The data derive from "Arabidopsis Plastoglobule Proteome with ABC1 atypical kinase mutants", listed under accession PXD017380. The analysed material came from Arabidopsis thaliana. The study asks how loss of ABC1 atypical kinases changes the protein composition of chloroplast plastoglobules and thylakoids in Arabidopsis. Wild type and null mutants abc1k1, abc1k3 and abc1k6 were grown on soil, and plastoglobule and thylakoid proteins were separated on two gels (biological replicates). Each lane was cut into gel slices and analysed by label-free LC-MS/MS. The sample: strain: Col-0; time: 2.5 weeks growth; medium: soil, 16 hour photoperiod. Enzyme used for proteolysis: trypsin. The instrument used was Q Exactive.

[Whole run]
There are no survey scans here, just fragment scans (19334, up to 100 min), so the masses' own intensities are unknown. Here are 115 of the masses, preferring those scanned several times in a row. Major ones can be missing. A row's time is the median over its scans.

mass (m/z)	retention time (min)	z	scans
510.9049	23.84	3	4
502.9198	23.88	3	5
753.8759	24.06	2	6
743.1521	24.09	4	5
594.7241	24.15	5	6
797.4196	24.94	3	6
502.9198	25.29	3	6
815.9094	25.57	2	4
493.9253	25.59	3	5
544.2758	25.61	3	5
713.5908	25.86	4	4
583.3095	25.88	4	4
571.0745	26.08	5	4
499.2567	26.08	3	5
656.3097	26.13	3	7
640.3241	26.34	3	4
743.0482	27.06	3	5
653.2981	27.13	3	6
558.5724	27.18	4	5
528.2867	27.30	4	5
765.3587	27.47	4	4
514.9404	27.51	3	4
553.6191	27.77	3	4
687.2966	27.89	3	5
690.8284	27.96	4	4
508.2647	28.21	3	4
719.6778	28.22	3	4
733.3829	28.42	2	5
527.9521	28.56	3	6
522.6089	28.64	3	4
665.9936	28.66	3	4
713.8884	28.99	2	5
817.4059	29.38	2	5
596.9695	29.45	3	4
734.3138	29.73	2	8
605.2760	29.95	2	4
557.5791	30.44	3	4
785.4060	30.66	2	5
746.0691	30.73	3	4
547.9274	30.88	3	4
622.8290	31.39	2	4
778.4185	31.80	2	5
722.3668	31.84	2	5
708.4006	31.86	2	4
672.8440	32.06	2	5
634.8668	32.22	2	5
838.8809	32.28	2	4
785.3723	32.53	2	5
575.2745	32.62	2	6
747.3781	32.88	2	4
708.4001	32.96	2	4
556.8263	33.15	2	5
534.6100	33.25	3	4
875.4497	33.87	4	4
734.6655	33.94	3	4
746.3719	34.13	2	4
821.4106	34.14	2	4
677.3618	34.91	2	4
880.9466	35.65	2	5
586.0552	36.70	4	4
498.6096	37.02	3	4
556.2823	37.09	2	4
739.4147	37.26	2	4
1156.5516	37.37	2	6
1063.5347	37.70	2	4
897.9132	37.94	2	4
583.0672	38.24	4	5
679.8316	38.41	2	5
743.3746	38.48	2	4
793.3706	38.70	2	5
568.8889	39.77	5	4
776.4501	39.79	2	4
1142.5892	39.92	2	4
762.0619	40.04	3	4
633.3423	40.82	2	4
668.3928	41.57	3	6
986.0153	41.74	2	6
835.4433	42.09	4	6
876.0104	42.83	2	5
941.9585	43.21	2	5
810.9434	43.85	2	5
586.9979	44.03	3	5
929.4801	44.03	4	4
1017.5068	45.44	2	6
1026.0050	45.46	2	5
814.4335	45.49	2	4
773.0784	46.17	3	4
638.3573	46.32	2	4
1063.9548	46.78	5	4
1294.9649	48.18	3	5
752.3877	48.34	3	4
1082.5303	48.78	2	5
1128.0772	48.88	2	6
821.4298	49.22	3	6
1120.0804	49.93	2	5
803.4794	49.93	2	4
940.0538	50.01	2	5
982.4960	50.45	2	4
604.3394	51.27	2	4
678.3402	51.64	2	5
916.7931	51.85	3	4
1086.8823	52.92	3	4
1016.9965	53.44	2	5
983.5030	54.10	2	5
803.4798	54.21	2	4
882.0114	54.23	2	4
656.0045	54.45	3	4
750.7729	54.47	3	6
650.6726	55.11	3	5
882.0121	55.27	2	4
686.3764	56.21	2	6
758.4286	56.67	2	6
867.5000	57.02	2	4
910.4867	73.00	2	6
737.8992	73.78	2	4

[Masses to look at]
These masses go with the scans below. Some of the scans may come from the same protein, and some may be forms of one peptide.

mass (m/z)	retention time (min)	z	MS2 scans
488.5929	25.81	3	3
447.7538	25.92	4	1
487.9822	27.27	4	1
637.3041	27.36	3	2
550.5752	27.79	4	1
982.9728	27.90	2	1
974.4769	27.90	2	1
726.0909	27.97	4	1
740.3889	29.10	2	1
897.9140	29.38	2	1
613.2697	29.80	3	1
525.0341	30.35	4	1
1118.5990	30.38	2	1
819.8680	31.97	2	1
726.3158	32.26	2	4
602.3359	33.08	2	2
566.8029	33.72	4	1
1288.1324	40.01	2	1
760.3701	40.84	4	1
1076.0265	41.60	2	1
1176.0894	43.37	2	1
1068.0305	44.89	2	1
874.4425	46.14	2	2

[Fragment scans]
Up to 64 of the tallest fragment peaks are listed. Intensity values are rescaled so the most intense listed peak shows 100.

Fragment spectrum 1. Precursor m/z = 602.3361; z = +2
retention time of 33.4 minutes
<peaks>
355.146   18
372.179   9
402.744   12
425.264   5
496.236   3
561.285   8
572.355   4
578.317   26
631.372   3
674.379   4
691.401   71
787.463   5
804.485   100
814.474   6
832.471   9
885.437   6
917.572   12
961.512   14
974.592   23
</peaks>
Annotated peaks:
y6++: 402.744
y3: 425.264
b5-NH3: 496.236
y4-NH3: 561.285
y4: 578.317
y5-NH3: 674.379
y5: 691.401
y6-NH3: 787.463
y6: 804.485
y7: 917.572
y8: 974.592
Peptide candidates:
1) DNGLLLH[+15.9949]IHR, 0.70
2) something else, 0.30
Protein: Ribulose bisphosphate carboxylase large chain (rbcL, O03042), if the peptide is right

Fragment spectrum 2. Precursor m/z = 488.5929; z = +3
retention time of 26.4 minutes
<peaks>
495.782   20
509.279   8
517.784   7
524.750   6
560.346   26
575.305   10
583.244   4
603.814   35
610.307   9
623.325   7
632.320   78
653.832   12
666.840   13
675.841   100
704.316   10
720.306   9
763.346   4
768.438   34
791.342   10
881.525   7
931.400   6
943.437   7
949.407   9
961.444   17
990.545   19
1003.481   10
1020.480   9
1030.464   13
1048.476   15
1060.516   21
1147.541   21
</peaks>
Annotated peaks:
y10-NH3++: 509.279
y10++: 517.784
y6: 560.346
y11++: 575.305
b6: 583.244
y12++: 603.814
y13-H2O++: 623.325
y13++: 632.320
y14-H2O++: 666.840
y14++: 675.841
y8: 768.438
y9: 881.525
b10-H2O: 943.437
b10: 961.444
Peptide candidates:
1) LSGGDH[+15.9949]IHAGTVVGK, 0.90
Protein: Ribulose bisphosphate carboxylase large chain (rbcL, O03042)

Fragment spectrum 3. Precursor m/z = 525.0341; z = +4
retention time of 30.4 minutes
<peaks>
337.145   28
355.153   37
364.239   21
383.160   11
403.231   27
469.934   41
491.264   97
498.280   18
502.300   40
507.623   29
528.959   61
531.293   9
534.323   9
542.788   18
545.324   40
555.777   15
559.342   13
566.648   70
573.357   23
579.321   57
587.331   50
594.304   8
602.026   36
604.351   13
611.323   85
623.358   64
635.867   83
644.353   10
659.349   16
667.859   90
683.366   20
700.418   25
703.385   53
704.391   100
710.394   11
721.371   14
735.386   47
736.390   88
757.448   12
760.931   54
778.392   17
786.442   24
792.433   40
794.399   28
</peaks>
Annotated peaks:
b4-NH3: 383.160
y3: 403.231
y12+++: 491.264
b9-H2O++: 498.280
y4: 502.300
y13+++: 528.959
y9++: 542.788
y14+++: 566.648
y10-CH4SO++: 579.321
y15+++: 604.351
y10++: 611.323
y16+++: 623.358
y11-NH3++: 659.349
y11++: 667.859
y12-CH4SO++: 704.391
y6: 710.394
y12++: 736.390
Peptide candidates:
1) DNGLLLHIHRAM[+15.9949]HAVIDR, 0.99
Protein: Ribulose bisphosphate carboxylase large chain (rbcL, O03042)

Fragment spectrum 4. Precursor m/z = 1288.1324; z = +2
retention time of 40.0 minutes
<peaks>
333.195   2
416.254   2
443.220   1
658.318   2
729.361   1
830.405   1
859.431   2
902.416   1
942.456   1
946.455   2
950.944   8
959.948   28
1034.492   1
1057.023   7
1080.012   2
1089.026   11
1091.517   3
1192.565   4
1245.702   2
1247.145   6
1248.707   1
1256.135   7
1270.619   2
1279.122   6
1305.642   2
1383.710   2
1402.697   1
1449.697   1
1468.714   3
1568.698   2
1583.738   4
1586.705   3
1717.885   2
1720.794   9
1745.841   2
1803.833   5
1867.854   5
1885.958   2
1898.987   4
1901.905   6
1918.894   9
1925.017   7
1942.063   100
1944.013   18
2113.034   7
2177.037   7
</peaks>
Annotated peaks:
y4: 443.220
y6: 658.318
y7: 729.361
y8: 830.405
y10: 1034.492
y20-CH4SO++: 1057.023
y20-H2O++: 1080.012
y20++: 1089.026
y11: 1091.517
y12: 1192.565
precursor-CH4SO++: 1256.135
b11: 1270.619
precursor-H2O++: 1279.122
y13: 1305.642
b12: 1383.710
y14: 1468.714
y15: 1583.738
y16: 1720.794
b16: 1745.841
y17-CH4SO: 1803.833
y17: 1867.854
y20-CH4SO: 2113.034
y20: 2177.037
Peptide candidates:
1) ELGVPIVM[+15.9949]HDYLTGGFTANTSLSH, 0.95
Protein: Ribulose bisphosphate carboxylase large chain (rbcL, O03042)

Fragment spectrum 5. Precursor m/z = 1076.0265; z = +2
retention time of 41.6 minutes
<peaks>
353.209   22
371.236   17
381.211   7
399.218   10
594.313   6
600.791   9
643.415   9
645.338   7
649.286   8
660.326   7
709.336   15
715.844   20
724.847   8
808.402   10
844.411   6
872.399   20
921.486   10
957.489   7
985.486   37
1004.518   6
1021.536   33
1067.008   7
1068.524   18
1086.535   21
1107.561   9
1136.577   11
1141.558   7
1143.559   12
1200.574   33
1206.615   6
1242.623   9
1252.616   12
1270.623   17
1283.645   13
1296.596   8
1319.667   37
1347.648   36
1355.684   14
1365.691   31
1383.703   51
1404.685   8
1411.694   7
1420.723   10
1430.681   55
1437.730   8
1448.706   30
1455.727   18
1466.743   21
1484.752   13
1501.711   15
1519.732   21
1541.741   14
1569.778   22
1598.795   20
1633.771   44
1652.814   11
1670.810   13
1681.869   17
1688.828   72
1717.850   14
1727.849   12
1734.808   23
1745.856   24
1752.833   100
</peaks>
Relative to scan 4, this peptide measures about 424.21 Da lighter. Recurring here: scan 4's b11, b12 and b16. Shifted by that mass: scan 4's y16 to 1296.596 (y12 here), y20 to 1752.833 (y16 here).
Annotated peaks:
b4-H2O: 381.211
b4: 399.218
internal PIVM[+15.9949]H: 594.313
y7-H2O: 649.286
internal PIVM[+15.9949]HD: 709.336
precursor-H2O++: 1067.008
b10: 1107.561
b11-CH4SO: 1206.615
a11: 1242.623
b11-H2O: 1252.616
b11: 1270.623
y12: 1296.596
b12-H2O: 1365.691
b12: 1383.703
b13-H2O: 1466.743
b13: 1484.752
b14: 1541.741
b15: 1598.795
b16-CH4SO: 1681.869
y16-CH4SO: 1688.828
b16-H2O: 1727.849
y16-H2O: 1734.808
b16: 1745.856
y16: 1752.833
Peptide candidates:
1) ELGVPIVM[+15.9949]HDYLTGGFTANT, 0.85
2) something else, 0.15
Protein: Ribulose bisphosphate carboxylase large chain (rbcL, O03042)

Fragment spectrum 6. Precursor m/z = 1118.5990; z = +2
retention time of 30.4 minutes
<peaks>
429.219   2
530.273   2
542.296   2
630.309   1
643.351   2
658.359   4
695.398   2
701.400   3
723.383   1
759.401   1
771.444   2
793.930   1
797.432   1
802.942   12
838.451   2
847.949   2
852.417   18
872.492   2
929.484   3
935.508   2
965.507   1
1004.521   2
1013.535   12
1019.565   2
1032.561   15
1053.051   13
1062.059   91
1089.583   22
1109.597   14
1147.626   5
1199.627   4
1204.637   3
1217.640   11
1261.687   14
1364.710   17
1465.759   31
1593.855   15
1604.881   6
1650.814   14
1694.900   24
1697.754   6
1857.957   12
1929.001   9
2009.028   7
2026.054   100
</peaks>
Annotated peaks:
b5: 542.296
b6: 643.351
internal PPAYTK: 658.359
y6: 701.400
b14-H2O++: 759.401
b7: 771.444
y14++: 797.432
y7: 838.451
y15++: 847.949
b8: 872.492
y16++: 929.484
y8: 935.508
y18-H2O++: 1004.521
y18++: 1013.535
b9: 1019.565
y9: 1032.561
y19-H2O++: 1053.051
y19++: 1062.059
y10: 1089.583
precursor-H2O++: 1109.597
b10: 1147.626
y11-H2O: 1199.627
b11: 1204.637
y11: 1217.640
y12: 1364.710
y13: 1465.759
y14: 1593.855
y15: 1694.900
y16: 1857.957
y17: 1929.001
y18-NH3: 2009.028
y18: 2026.054
Peptide candidates:
1) IPPAYTKTFQGPPHGIQVER, 0.99
Protein: Ribulose bisphosphate carboxylase large chain (rbcL, O03042)

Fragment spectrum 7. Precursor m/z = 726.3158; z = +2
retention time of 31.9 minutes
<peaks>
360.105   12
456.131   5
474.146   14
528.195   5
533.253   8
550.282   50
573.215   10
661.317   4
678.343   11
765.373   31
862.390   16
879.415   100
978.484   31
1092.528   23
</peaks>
Annotated peaks:
b3: 360.105
b4: 474.146
y4-NH3: 533.253
y4: 550.282
b5: 573.215
y5-NH3: 661.317
y5: 678.343
y6: 765.373
y7-NH3: 862.390
y7: 879.415
y8: 978.484
y9: 1092.528
Peptide candidates:
1) DDENVNSQPFMR, 0.99
Protein: Ribulose bisphosphate carboxylase large chain (rbcL, O03042) (or a close relative)

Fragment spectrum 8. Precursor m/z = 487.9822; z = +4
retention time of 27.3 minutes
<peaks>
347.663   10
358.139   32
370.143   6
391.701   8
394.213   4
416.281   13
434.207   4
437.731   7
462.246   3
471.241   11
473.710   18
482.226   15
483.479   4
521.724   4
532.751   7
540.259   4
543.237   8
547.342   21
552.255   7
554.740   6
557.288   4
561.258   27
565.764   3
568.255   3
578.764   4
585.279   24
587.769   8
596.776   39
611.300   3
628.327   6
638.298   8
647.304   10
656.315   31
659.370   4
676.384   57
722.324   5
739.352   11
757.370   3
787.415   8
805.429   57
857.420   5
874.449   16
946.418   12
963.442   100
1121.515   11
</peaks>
Annotated peaks:
b9-H2O++: 434.207
b4: 471.241
y7-NH3++: 473.710
y7++: 482.226
precursor-H2O++++: 483.479
y8++: 532.751
y9-H2O++: 552.255
a5: 557.288
y9++: 561.258
b5-NH3: 568.255
b5: 585.279
y10-H2O++: 587.769
y10++: 596.776
a6: 628.327
b6-H2O: 638.298
y11++: 647.304
b6: 656.315
b7-H2O: 739.352
b7: 757.370
y7-NH3: 946.418
y7: 963.442
y9: 1121.515
Peptide candidates:
1) GHYLNATAGTC[+57.0215]E[-18.0106]EM[+15.9949]IKR, 0.15
2) GHYLNATAGTC[+57.0215]E[-18.0106]EM[+15.9949]LKR, 0.15
3) GHYLNATAGTC[+57.0215]EE[-18.0106]M[+15.9949]IKR, 0.15
4) something else, 0.55
Protein: Ribulose bisphosphate carboxylase large chain (rbcL, O03042) (or a close relative), if the peptide is right

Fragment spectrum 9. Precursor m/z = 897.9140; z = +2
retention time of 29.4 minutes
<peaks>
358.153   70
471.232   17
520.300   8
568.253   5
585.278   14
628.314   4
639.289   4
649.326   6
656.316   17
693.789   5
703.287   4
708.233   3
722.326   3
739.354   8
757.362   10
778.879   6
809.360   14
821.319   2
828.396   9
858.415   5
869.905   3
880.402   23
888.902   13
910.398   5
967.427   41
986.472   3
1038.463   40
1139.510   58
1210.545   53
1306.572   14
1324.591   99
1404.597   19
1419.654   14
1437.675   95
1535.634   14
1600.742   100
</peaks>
Annotated peaks:
b3: 358.153
b4: 471.232
b5-NH3: 568.253
b5: 585.278
b6-NH3: 639.289
y5: 649.326
b6: 656.316
b13-H2O++: 693.789
b7-H2O: 739.354
b7: 757.362
y6: 809.360
b8: 828.396
precursor-H2O++: 888.902
y7: 910.398
y8: 967.427
b10: 986.472
y9: 1038.463
y10: 1139.510
y11: 1210.545
y12-H2O: 1306.572
y12: 1324.591
b13: 1404.597
y13-H2O: 1419.654
y13: 1437.675
b14: 1535.634
y14: 1600.742
Peptide candidates:
1) GHYLNATAGTC[+57.0215]EEMIK, 0.50
2) GHYLNATAGTC[+57.0215]EEMLK, 0.50
Protein: Ribulose bisphosphate carboxylase large chain (rbcL, O03042) (or a close relative)

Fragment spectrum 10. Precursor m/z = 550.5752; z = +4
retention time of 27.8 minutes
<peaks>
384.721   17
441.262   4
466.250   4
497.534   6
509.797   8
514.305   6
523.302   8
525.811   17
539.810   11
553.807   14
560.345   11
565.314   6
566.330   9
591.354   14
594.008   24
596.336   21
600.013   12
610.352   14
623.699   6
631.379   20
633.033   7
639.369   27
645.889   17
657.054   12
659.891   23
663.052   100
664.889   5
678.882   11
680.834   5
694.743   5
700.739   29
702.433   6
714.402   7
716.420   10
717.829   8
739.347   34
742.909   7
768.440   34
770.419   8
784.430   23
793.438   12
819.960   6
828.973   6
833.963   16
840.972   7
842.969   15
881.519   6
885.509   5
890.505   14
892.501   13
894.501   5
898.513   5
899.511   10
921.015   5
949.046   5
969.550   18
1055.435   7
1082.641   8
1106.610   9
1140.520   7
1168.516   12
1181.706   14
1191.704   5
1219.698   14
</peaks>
Compared with scan 2, the neutral mass is about 735.51 Da heavier. Recurring here: scan 2's y6, y8 and y9.
Annotated peaks:
y8++: 384.721
y9++: 441.262
y20++++: 497.534
y10++: 509.797
y21++++: 525.811
y6: 560.345
b17+++: 566.330
b12++: 591.354
b18+++: 600.013
y7: 631.379
b19+++: 633.033
y19+++: 639.369
b13++: 659.891
y20+++: 663.052
y21+++: 700.739
b14++: 716.420
y8: 768.440
y16-H2O++: 793.438
y9: 881.519
y18-H2O++: 885.509
b18-H2O++: 890.505
y18++: 894.501
b18++: 899.511
b19++: 949.046
b12: 1181.706
Peptide candidates:
1) VLAKALRLSGGDHIHAGTVVGK, 0.99
Protein: Ribulose bisphosphate carboxylase large chain (rbcL, O03042)

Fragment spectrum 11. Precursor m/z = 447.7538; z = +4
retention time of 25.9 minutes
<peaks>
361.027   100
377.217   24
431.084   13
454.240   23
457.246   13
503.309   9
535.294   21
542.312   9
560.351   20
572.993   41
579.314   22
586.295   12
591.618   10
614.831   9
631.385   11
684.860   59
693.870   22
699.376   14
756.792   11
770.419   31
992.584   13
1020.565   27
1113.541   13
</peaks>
Against scan 10, this peptide measures about 411.29 Da lighter. The peaks in common include that scan's y6 and y7. Shifted by that mass, divided by the ion's charge: that scan's b12 to 770.419 (b8 here), b13++ to 454.240 (b9++ here), b18++ to 693.870 (b14++ here).
Annotated peaks:
b9++: 454.240
y5: 503.309
y16+++: 535.294
y6: 560.351
y17+++: 572.993
b11++: 579.314
b12++: 614.831
y7: 631.385
b14-H2O++: 684.860
b14++: 693.870
b8: 770.419
b10: 1020.565
Peptide candidates:
1) ALRLSGGDHIHAGTVVGK, 0.99
Protein: Ribulose bisphosphate carboxylase large chain (rbcL, O03042)

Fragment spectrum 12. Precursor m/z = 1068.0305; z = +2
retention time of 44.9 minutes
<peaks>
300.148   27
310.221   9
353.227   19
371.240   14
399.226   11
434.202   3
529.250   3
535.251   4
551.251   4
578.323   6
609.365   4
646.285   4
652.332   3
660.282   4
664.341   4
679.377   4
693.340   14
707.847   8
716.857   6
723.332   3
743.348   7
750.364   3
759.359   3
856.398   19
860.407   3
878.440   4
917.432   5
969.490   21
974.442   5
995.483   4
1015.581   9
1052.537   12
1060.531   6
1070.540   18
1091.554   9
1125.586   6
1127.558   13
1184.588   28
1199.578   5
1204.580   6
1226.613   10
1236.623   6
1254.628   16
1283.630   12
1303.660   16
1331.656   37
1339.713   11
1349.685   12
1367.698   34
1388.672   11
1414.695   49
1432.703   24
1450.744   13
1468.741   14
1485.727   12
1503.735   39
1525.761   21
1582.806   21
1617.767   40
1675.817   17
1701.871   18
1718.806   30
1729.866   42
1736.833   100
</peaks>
Relative to scan 5, this peptide measures about 15.99 Da lighter. The peaks in common include that scan's b4. Moved by the same mass: that scan's b10 to 1091.554, b11 to 1254.628, b12 to 1367.698, b13 to 1468.741, b14 to 1525.761.
Annotated peaks:
b4: 399.226
internal FTAN: 434.202
y5-H2O: 535.251
b6: 609.365
internal PIVMHD: 693.340
y16-NH3++: 860.407
b10: 1091.554
b11-H2O: 1236.623
b11: 1254.628
a12: 1339.713
b12-H2O: 1349.685
b12: 1367.698
b13-H2O: 1450.744
b13: 1468.741
b14: 1525.761
b15: 1582.806
a16: 1701.871
y16-H2O: 1718.806
b16: 1729.866
y16: 1736.833
Peptide candidates:
1) ELGVPIVMHDYLTGGFTANT, 0.90
Protein: Ribulose bisphosphate carboxylase large chain (rbcL, O03042)

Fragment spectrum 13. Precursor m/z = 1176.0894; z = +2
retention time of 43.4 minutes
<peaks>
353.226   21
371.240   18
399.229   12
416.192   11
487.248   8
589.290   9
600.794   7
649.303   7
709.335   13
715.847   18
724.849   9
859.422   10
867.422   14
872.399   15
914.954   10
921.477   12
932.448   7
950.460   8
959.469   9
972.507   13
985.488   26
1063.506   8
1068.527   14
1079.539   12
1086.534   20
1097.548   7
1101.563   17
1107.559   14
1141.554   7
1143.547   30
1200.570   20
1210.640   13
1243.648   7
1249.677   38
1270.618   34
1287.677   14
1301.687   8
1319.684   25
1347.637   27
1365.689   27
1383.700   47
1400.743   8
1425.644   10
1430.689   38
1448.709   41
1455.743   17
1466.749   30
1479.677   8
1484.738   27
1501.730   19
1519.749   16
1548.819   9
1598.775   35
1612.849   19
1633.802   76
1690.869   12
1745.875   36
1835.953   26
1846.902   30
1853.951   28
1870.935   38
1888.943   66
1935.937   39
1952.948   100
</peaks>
Against scan 5, this peptide measures about 200.13 Da heavier. Recurring here: scan 5's b10, b11, b12, b13, b15 and b16. Moved by the same mass: that scan's y16 to 1952.948 (y18 here).
Annotated peaks:
b4: 399.229
y5-H2O: 487.248
y6-NH3: 589.290
internal PIVM[+15.9949]HD: 709.335
y9: 867.422
b17-H2O++: 914.954
y10-H2O: 950.460
b18++: 959.469
b10: 1107.559
b11: 1270.618
b12-H2O: 1365.689
b12: 1383.700
b13-H2O: 1466.749
y14-NH3: 1479.677
b13: 1484.738
b15: 1598.775
b16: 1745.875
b17: 1846.902
b18-CH4SO: 1853.951
y18-CH4SO: 1888.943
y18-NH3: 1935.937
y18: 1952.948
Peptide candidates:
1) ELGVPIVM[+15.9949]HDYLTGGFTANTSL, 0.85
2) something else, 0.15
Protein: Ribulose bisphosphate carboxylase large chain (rbcL, O03042)

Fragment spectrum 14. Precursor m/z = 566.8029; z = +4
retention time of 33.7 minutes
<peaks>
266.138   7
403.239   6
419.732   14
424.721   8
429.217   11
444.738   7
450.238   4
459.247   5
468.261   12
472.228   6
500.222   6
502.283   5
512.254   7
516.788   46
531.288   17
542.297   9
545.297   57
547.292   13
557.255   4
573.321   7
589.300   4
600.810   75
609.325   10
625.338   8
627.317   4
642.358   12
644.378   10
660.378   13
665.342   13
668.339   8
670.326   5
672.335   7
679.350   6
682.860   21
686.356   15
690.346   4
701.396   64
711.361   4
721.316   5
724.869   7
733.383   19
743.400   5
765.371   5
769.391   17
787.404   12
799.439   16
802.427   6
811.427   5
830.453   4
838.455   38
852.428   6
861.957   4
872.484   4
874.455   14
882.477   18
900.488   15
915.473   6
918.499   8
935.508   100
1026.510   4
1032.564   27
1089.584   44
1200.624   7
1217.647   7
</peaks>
Compared with scan 6, the neutral mass is about 28.00 Da heavier. Recurring here: scan 6's b5, y6, y7, y8, y9, y10 and y11. Moved by the same mass, divided by the ion's charge: that scan's b7 to 799.439, b8 to 900.488, y14++ to 811.427, y15++ to 861.957.
Annotated peaks:
y7++: 419.732
internal PPAY: 429.217
y8-H2O++: 459.247
y8++: 468.261
y9++: 516.788
y4: 531.288
b5: 542.297
y10++: 545.297
internal PAYTK[+27.9949]: 589.300
y11-NH3++: 600.810
y11++: 609.325
b6-H2O: 625.338
y5: 644.378
b12++: 665.342
y12++: 682.860
internal PPAYTK[+27.9949]: 686.356
internal PAYTK[+27.9949]T: 690.346
y6: 701.396
y13-NH3++: 724.869
y13++: 733.383
b7: 799.439
y14-H2O++: 802.427
y14++: 811.427
y7: 838.455
y15++: 861.957
b8-H2O: 882.477
b8: 900.488
y8: 935.508
y9: 1032.564
y10: 1089.584
y11-NH3: 1200.624
y11: 1217.647
Peptide candidates:
1) IPPAYTK[+27.9949]TFQGPPHGIQVER, 0.90
Protein: Ribulose bisphosphate carboxylase large chain (rbcL, O03042)

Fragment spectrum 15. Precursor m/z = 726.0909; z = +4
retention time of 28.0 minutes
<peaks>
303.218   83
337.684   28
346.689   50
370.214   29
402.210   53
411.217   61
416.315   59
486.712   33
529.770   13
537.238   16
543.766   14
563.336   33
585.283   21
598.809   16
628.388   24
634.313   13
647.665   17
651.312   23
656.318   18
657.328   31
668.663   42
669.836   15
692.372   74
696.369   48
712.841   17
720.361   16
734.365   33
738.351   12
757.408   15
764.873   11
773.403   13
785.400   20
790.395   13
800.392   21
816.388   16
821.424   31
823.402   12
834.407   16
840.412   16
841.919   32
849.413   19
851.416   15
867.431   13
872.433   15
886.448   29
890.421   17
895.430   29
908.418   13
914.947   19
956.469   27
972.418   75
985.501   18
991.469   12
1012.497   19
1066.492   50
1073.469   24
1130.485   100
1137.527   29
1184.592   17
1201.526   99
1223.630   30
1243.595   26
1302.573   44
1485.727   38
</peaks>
Annotated peaks:
y2: 303.218
y5-H2O++: 337.684
y5++: 346.689
y6-H2O++: 402.210
y6++: 411.217
y7++: 486.712
y8++: 537.238
y4: 563.336
b12++: 651.312
y5: 692.372
b14++: 764.873
b15++: 800.392
b8: 816.388
y6: 821.424
b16-H2O++: 841.919
b17++: 886.448
y7-CH4SO: 908.418
b18++: 914.947
b19-H2O++: 956.469
y7: 972.418
y9-CH4SO: 1066.492
y8: 1073.469
y9: 1130.485
y10-CH4SO: 1137.527
y10: 1201.526
y22++: 1243.595
y11: 1302.573
Peptide candidates:
1) SQAETGEIKGHYLNATAGTC[+47.9847]EEM[+15.9949]IKR, 0.45
2) SQAETGEIKGHYLNATAGTC[+47.9847]EEM[+15.9949]LKR, 0.45
Protein: Ribulose bisphosphate carboxylase large chain (rbcL, O03042)

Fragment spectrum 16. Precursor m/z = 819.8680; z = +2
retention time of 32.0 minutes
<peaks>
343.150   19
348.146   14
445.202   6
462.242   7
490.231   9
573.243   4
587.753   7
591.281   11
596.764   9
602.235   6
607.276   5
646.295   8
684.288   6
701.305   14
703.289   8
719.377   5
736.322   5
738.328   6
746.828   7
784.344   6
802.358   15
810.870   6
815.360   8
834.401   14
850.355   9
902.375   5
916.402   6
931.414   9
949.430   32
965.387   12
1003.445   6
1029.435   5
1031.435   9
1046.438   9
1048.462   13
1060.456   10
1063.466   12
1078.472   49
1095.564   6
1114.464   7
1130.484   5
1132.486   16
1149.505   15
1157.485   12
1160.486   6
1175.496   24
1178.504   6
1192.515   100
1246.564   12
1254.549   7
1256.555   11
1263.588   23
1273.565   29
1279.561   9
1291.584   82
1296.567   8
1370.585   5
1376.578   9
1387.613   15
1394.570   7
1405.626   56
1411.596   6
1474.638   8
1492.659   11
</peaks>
Annotated peaks:
b5: 490.231
b11-H2O++: 587.753
b6: 591.281
b11++: 596.764
b12++: 646.295
b7: 719.377
b14++: 746.828
precursor-H2O++: 810.870
b8: 834.401
b9-H2O: 931.414
b9: 949.430
y9-NH3: 1031.435
y9: 1048.462
b10-H2O: 1060.456
b10: 1078.472
y10-NH3: 1132.486
y10: 1149.505
b11-NH3: 1175.496
b11: 1192.515
a12: 1263.588
b12-H2O: 1273.565
b12: 1291.584
y11: 1296.567
b13-H2O: 1387.613
y12-NH3: 1394.570
b13: 1405.626
y12: 1411.596
b14-H2O: 1474.638
b14: 1492.659
Peptide candidates:
1) GGLDFTKDDENVNSQ, 0.99
Protein: Ribulose bisphosphate carboxylase large chain (rbcL, O03042)

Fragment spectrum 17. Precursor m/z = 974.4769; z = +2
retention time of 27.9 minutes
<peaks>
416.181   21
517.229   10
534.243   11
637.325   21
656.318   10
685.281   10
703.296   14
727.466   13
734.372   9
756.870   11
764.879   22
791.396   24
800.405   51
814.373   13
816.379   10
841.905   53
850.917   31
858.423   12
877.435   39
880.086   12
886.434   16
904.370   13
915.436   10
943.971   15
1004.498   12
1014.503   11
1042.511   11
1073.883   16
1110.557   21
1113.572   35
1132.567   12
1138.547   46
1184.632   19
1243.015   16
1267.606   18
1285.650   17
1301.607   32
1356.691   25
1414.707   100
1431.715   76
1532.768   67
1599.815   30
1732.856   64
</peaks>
Annotated peaks:
b4: 416.181
b5: 517.229
y6: 534.243
b7-H2O: 685.281
b7: 703.296
b14++: 764.879
b15-H2O++: 791.396
b15++: 800.405
b8: 816.379
b16-H2O++: 841.905
b16++: 850.917
y17-NH3++: 858.423
b17-H2O++: 877.435
b17++: 886.434
y10: 1004.498
a11: 1110.557
y11: 1132.567
b11: 1138.547
b12: 1301.607
y13-H2O: 1356.691
b13: 1414.707
y14: 1431.715
y15: 1532.768
y17: 1732.856
Peptide candidates:
1) SQAETGEIKGHYLNATAGT, 0.99
Protein: Ribulose bisphosphate carboxylase large chain (rbcL, O03042)

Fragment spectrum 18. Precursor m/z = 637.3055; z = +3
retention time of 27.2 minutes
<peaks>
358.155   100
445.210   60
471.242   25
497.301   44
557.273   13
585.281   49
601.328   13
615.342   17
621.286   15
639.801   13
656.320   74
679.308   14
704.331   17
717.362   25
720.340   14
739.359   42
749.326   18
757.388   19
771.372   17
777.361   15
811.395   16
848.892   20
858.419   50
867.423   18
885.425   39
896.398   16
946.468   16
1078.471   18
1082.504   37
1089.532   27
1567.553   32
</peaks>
Annotated peaks:
b3: 358.155
b4: 471.242
b5: 585.281
b6: 656.320
y13++: 720.340
b7-H2O: 739.359
y15++: 858.419
b9-H2O: 867.423
b9: 885.425
y9: 1082.504
Peptide candidates:
1) GHYLNATAGTCEEM[+15.9949]IKR, 0.45
2) GHYLNATAGTCEEM[+15.9949]LKR, 0.45
Protein: Ribulose bisphosphate carboxylase large chain (rbcL, O03042) (or a close relative)

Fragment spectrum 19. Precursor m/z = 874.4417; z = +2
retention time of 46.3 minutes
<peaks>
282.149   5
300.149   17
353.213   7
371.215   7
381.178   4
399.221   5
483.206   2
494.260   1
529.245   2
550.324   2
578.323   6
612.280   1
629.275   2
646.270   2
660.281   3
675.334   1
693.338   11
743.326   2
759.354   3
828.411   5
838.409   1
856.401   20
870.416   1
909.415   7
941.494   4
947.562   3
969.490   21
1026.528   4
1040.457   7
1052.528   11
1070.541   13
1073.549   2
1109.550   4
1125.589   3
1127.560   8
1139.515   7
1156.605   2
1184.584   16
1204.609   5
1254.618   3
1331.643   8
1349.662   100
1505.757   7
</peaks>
Against scan 12, this peptide measures about 387.18 Da lighter. Shared peaks include that scan's b4 and b11. Moved by the same mass: scan 12's y16 to 1349.662 (y12 here).
Annotated peaks:
b3-H2O: 282.149
y4: 381.178
b4: 399.221
internal VMHD: 483.206
y5: 494.260
internal HDYL: 529.245
y12++: 675.334
internal PIVMHD: 693.338
y8: 909.415
y9: 1040.457
b10-H2O: 1073.549
y10: 1139.515
b11: 1254.618
y12-H2O: 1331.643
y12: 1349.662
y14: 1505.757
Peptide candidates:
1) ELGVPIVMHDYLTGGF, 0.90
Protein: Ribulose bisphosphate carboxylase large chain (rbcL, O03042)

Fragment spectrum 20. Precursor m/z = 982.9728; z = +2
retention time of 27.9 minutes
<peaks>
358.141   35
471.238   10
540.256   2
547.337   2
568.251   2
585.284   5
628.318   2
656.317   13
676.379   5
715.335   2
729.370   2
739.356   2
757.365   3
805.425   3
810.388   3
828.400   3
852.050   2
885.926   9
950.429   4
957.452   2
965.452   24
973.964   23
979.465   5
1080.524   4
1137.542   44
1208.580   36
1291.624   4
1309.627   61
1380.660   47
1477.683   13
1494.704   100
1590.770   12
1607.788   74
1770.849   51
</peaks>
Annotated peaks:
b4: 471.238
y4: 547.337
b5-NH3: 568.251
b5: 585.284
a6: 628.318
b6: 656.317
y5: 676.379
a7: 729.370
b7-H2O: 739.356
b7: 757.365
y6: 805.425
b8-H2O: 810.388
b8: 828.400
y15++: 885.926
precursor-H2O++: 973.964
y7: 979.465
y8: 1080.524
y9: 1137.542
y10: 1208.580
y11-H2O: 1291.624
y11: 1309.627
y12: 1380.660
y13-NH3: 1477.683
y13: 1494.704
y14-NH3: 1590.770
y14: 1607.788
y15: 1770.849
Peptide candidates:
1) GHYLNATAGTC[+71.0371]EEMIKR, 0.45
2) GHYLNATAGTC[+71.0371]EEMLKR, 0.45
Protein: Ribulose bisphosphate carboxylase large chain (rbcL, O03042) (or a close relative)

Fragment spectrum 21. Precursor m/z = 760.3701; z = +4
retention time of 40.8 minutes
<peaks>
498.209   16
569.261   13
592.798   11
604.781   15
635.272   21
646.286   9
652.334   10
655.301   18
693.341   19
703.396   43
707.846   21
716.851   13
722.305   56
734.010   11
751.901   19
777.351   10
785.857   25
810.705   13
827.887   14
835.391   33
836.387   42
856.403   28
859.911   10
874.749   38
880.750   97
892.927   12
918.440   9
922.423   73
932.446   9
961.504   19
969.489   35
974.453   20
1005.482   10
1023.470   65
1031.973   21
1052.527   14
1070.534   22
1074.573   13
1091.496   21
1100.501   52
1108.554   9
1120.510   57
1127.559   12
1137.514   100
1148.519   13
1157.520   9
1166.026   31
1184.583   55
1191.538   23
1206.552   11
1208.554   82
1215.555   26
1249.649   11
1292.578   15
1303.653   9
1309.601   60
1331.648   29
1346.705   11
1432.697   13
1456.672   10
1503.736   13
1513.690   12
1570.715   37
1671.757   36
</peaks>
Annotated peaks:
y3: 498.209
y9++: 569.261
y10++: 604.781
y4: 635.272
y11++: 655.301
internal PIVMHD: 693.341
y5: 722.305
y19+++: 734.010
y14-NH3++: 777.351
y14++: 785.857
y21+++: 810.705
y6: 835.391
y15++: 836.387
y23+++: 880.750
y16++: 892.927
y7: 922.423
y17++: 974.453
y8: 1023.470
y18++: 1031.973
y19-H2O++: 1091.496
y19++: 1100.501
y9: 1137.514
y20-NH3++: 1157.520
y20++: 1166.026
y10-NH3: 1191.538
y21-H2O++: 1206.552
y10: 1208.554
y21++: 1215.555
y11-NH3: 1292.578
y11: 1309.601
y12: 1456.672
y13: 1513.690
y14: 1570.715
y15: 1671.757
Peptide candidates:
1) ELGVPIVMHDYLTGGFTANTSLSHYC[+57.0215]R, 0.99
Protein: Ribulose bisphosphate carboxylase large chain (rbcL, O03042)

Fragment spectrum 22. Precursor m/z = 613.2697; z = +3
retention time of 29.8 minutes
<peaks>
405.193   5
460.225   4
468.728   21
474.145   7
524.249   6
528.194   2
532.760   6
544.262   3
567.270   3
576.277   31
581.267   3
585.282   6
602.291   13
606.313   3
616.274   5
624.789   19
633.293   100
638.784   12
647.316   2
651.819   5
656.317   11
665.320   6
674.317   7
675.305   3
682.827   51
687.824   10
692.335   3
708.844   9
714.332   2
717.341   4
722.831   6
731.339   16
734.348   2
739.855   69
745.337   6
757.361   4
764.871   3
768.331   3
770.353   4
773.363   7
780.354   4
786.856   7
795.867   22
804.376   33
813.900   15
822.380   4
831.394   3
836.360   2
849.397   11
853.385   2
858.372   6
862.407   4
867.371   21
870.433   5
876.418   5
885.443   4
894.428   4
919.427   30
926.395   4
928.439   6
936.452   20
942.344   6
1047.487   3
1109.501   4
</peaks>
Annotated peaks: -
Peptide candidates: no confident match

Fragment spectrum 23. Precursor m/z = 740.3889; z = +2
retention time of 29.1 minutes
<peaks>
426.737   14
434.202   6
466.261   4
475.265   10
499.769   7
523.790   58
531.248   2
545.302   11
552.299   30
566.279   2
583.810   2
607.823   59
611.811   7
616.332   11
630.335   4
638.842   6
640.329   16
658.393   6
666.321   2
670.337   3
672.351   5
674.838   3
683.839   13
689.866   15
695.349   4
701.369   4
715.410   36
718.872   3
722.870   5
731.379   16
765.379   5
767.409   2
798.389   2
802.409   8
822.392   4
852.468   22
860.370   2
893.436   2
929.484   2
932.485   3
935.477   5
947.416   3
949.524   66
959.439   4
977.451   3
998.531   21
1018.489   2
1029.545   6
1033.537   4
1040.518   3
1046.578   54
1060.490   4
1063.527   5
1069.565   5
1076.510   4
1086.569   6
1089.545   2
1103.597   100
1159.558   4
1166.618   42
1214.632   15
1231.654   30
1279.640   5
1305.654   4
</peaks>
Annotated peaks:
y7++: 426.737
b4: 434.202
y8-H2O++: 466.261
y8++: 475.265
y9++: 523.790
b5: 531.248
y4: 545.302
y10++: 552.299
y11-NH3++: 607.823
y11++: 616.332
internal PPHGIQ: 630.335
y5: 658.393
y12++: 689.866
y6: 715.410
precursor-H2O++: 731.379
b7: 765.379
b8: 822.392
y7: 852.468
y8-NH3: 932.485
b9: 935.477
y8: 949.524
y9-NH3: 1029.545
y9: 1046.578
b10: 1063.527
y10-NH3: 1086.569
y10: 1103.597
y11-NH3: 1214.632
y11: 1231.654
b12: 1305.654
Peptide candidates:
1) TFQGPPHGIQVE[+14.0157]R, 0.85
2) something else, 0.15
Protein: Ribulose bisphosphate carboxylase large chain (rbcL, O03042)

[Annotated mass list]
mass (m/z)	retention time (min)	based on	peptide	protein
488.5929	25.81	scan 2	LSGGDH[+15.9949]IHAGTVVGK	rbcL
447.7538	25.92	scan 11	ALRLSGGDHIHAGTVVGK	rbcL
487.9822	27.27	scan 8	GHYLNATAGTC[+57.0215]E[-18.0106]EM[+15.9949]IKR (only a guess)	rbcL (or a close relative), if the peptide is right
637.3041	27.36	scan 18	GHYLNATAGTCEEM[+15.9949]IKR (I or L uncertain)	rbcL (or a close relative)
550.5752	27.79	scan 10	VLAKALRLSGGDHIHAGTVVGK	rbcL
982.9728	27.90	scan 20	GHYLNATAGTC[+71.0371]EEMIKR (I or L uncertain)	rbcL (or a close relative)
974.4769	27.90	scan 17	SQAETGEIKGHYLNATAGT	rbcL
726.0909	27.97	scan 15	SQAETGEIKGHYLNATAGTC[+47.9847]EEM[+15.9949]IKR (I or L uncertain)	rbcL
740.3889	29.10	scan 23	TFQGPPHGIQVE[+14.0157]R	rbcL
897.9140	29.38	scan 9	GHYLNATAGTC[+57.0215]EEMIK (I or L uncertain)	rbcL (or a close relative)
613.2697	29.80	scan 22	unlabelled	-
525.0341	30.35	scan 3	DNGLLLHIHRAM[+15.9949]HAVIDR	rbcL
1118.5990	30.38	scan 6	IPPAYTKTFQGPPHGIQVER	rbcL
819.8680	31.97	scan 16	GGLDFTKDDENVNSQ	rbcL
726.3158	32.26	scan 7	DDENVNSQPFMR	rbcL (or a close relative)
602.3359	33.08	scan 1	DNGLLLH[+15.9949]IHR (uncertain)	rbcL, if the peptide is right
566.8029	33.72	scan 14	IPPAYTK[+27.9949]TFQGPPHGIQVER	rbcL
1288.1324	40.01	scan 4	ELGVPIVM[+15.9949]HDYLTGGFTANTSLSH	rbcL
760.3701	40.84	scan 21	ELGVPIVMHDYLTGGFTANTSLSHYC[+57.0215]R	rbcL
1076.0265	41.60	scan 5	ELGVPIVM[+15.9949]HDYLTGGFTANT	rbcL
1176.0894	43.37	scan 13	ELGVPIVM[+15.9949]HDYLTGGFTANTSL	rbcL
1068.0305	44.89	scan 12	ELGVPIVMHDYLTGGFTANT	rbcL
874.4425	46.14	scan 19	ELGVPIVMHDYLTGGF	rbcL

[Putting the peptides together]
- Scans 2, 3, 4, 5, 6, 7, 9, 10, 11, 12, 13, 14, 15, 16, 17, 18, 19, 20, 21 and 23: 17 peptides of Ribulose bisphosphate carboxylase large chain (rbcL, O03042). These scans cover residues 140-159, 195-213, 228-253, 259-303 and 313-334 of its 479 residues. 3 of the peptides could also come from a close relative. Scans 1 and 8 may belong here too.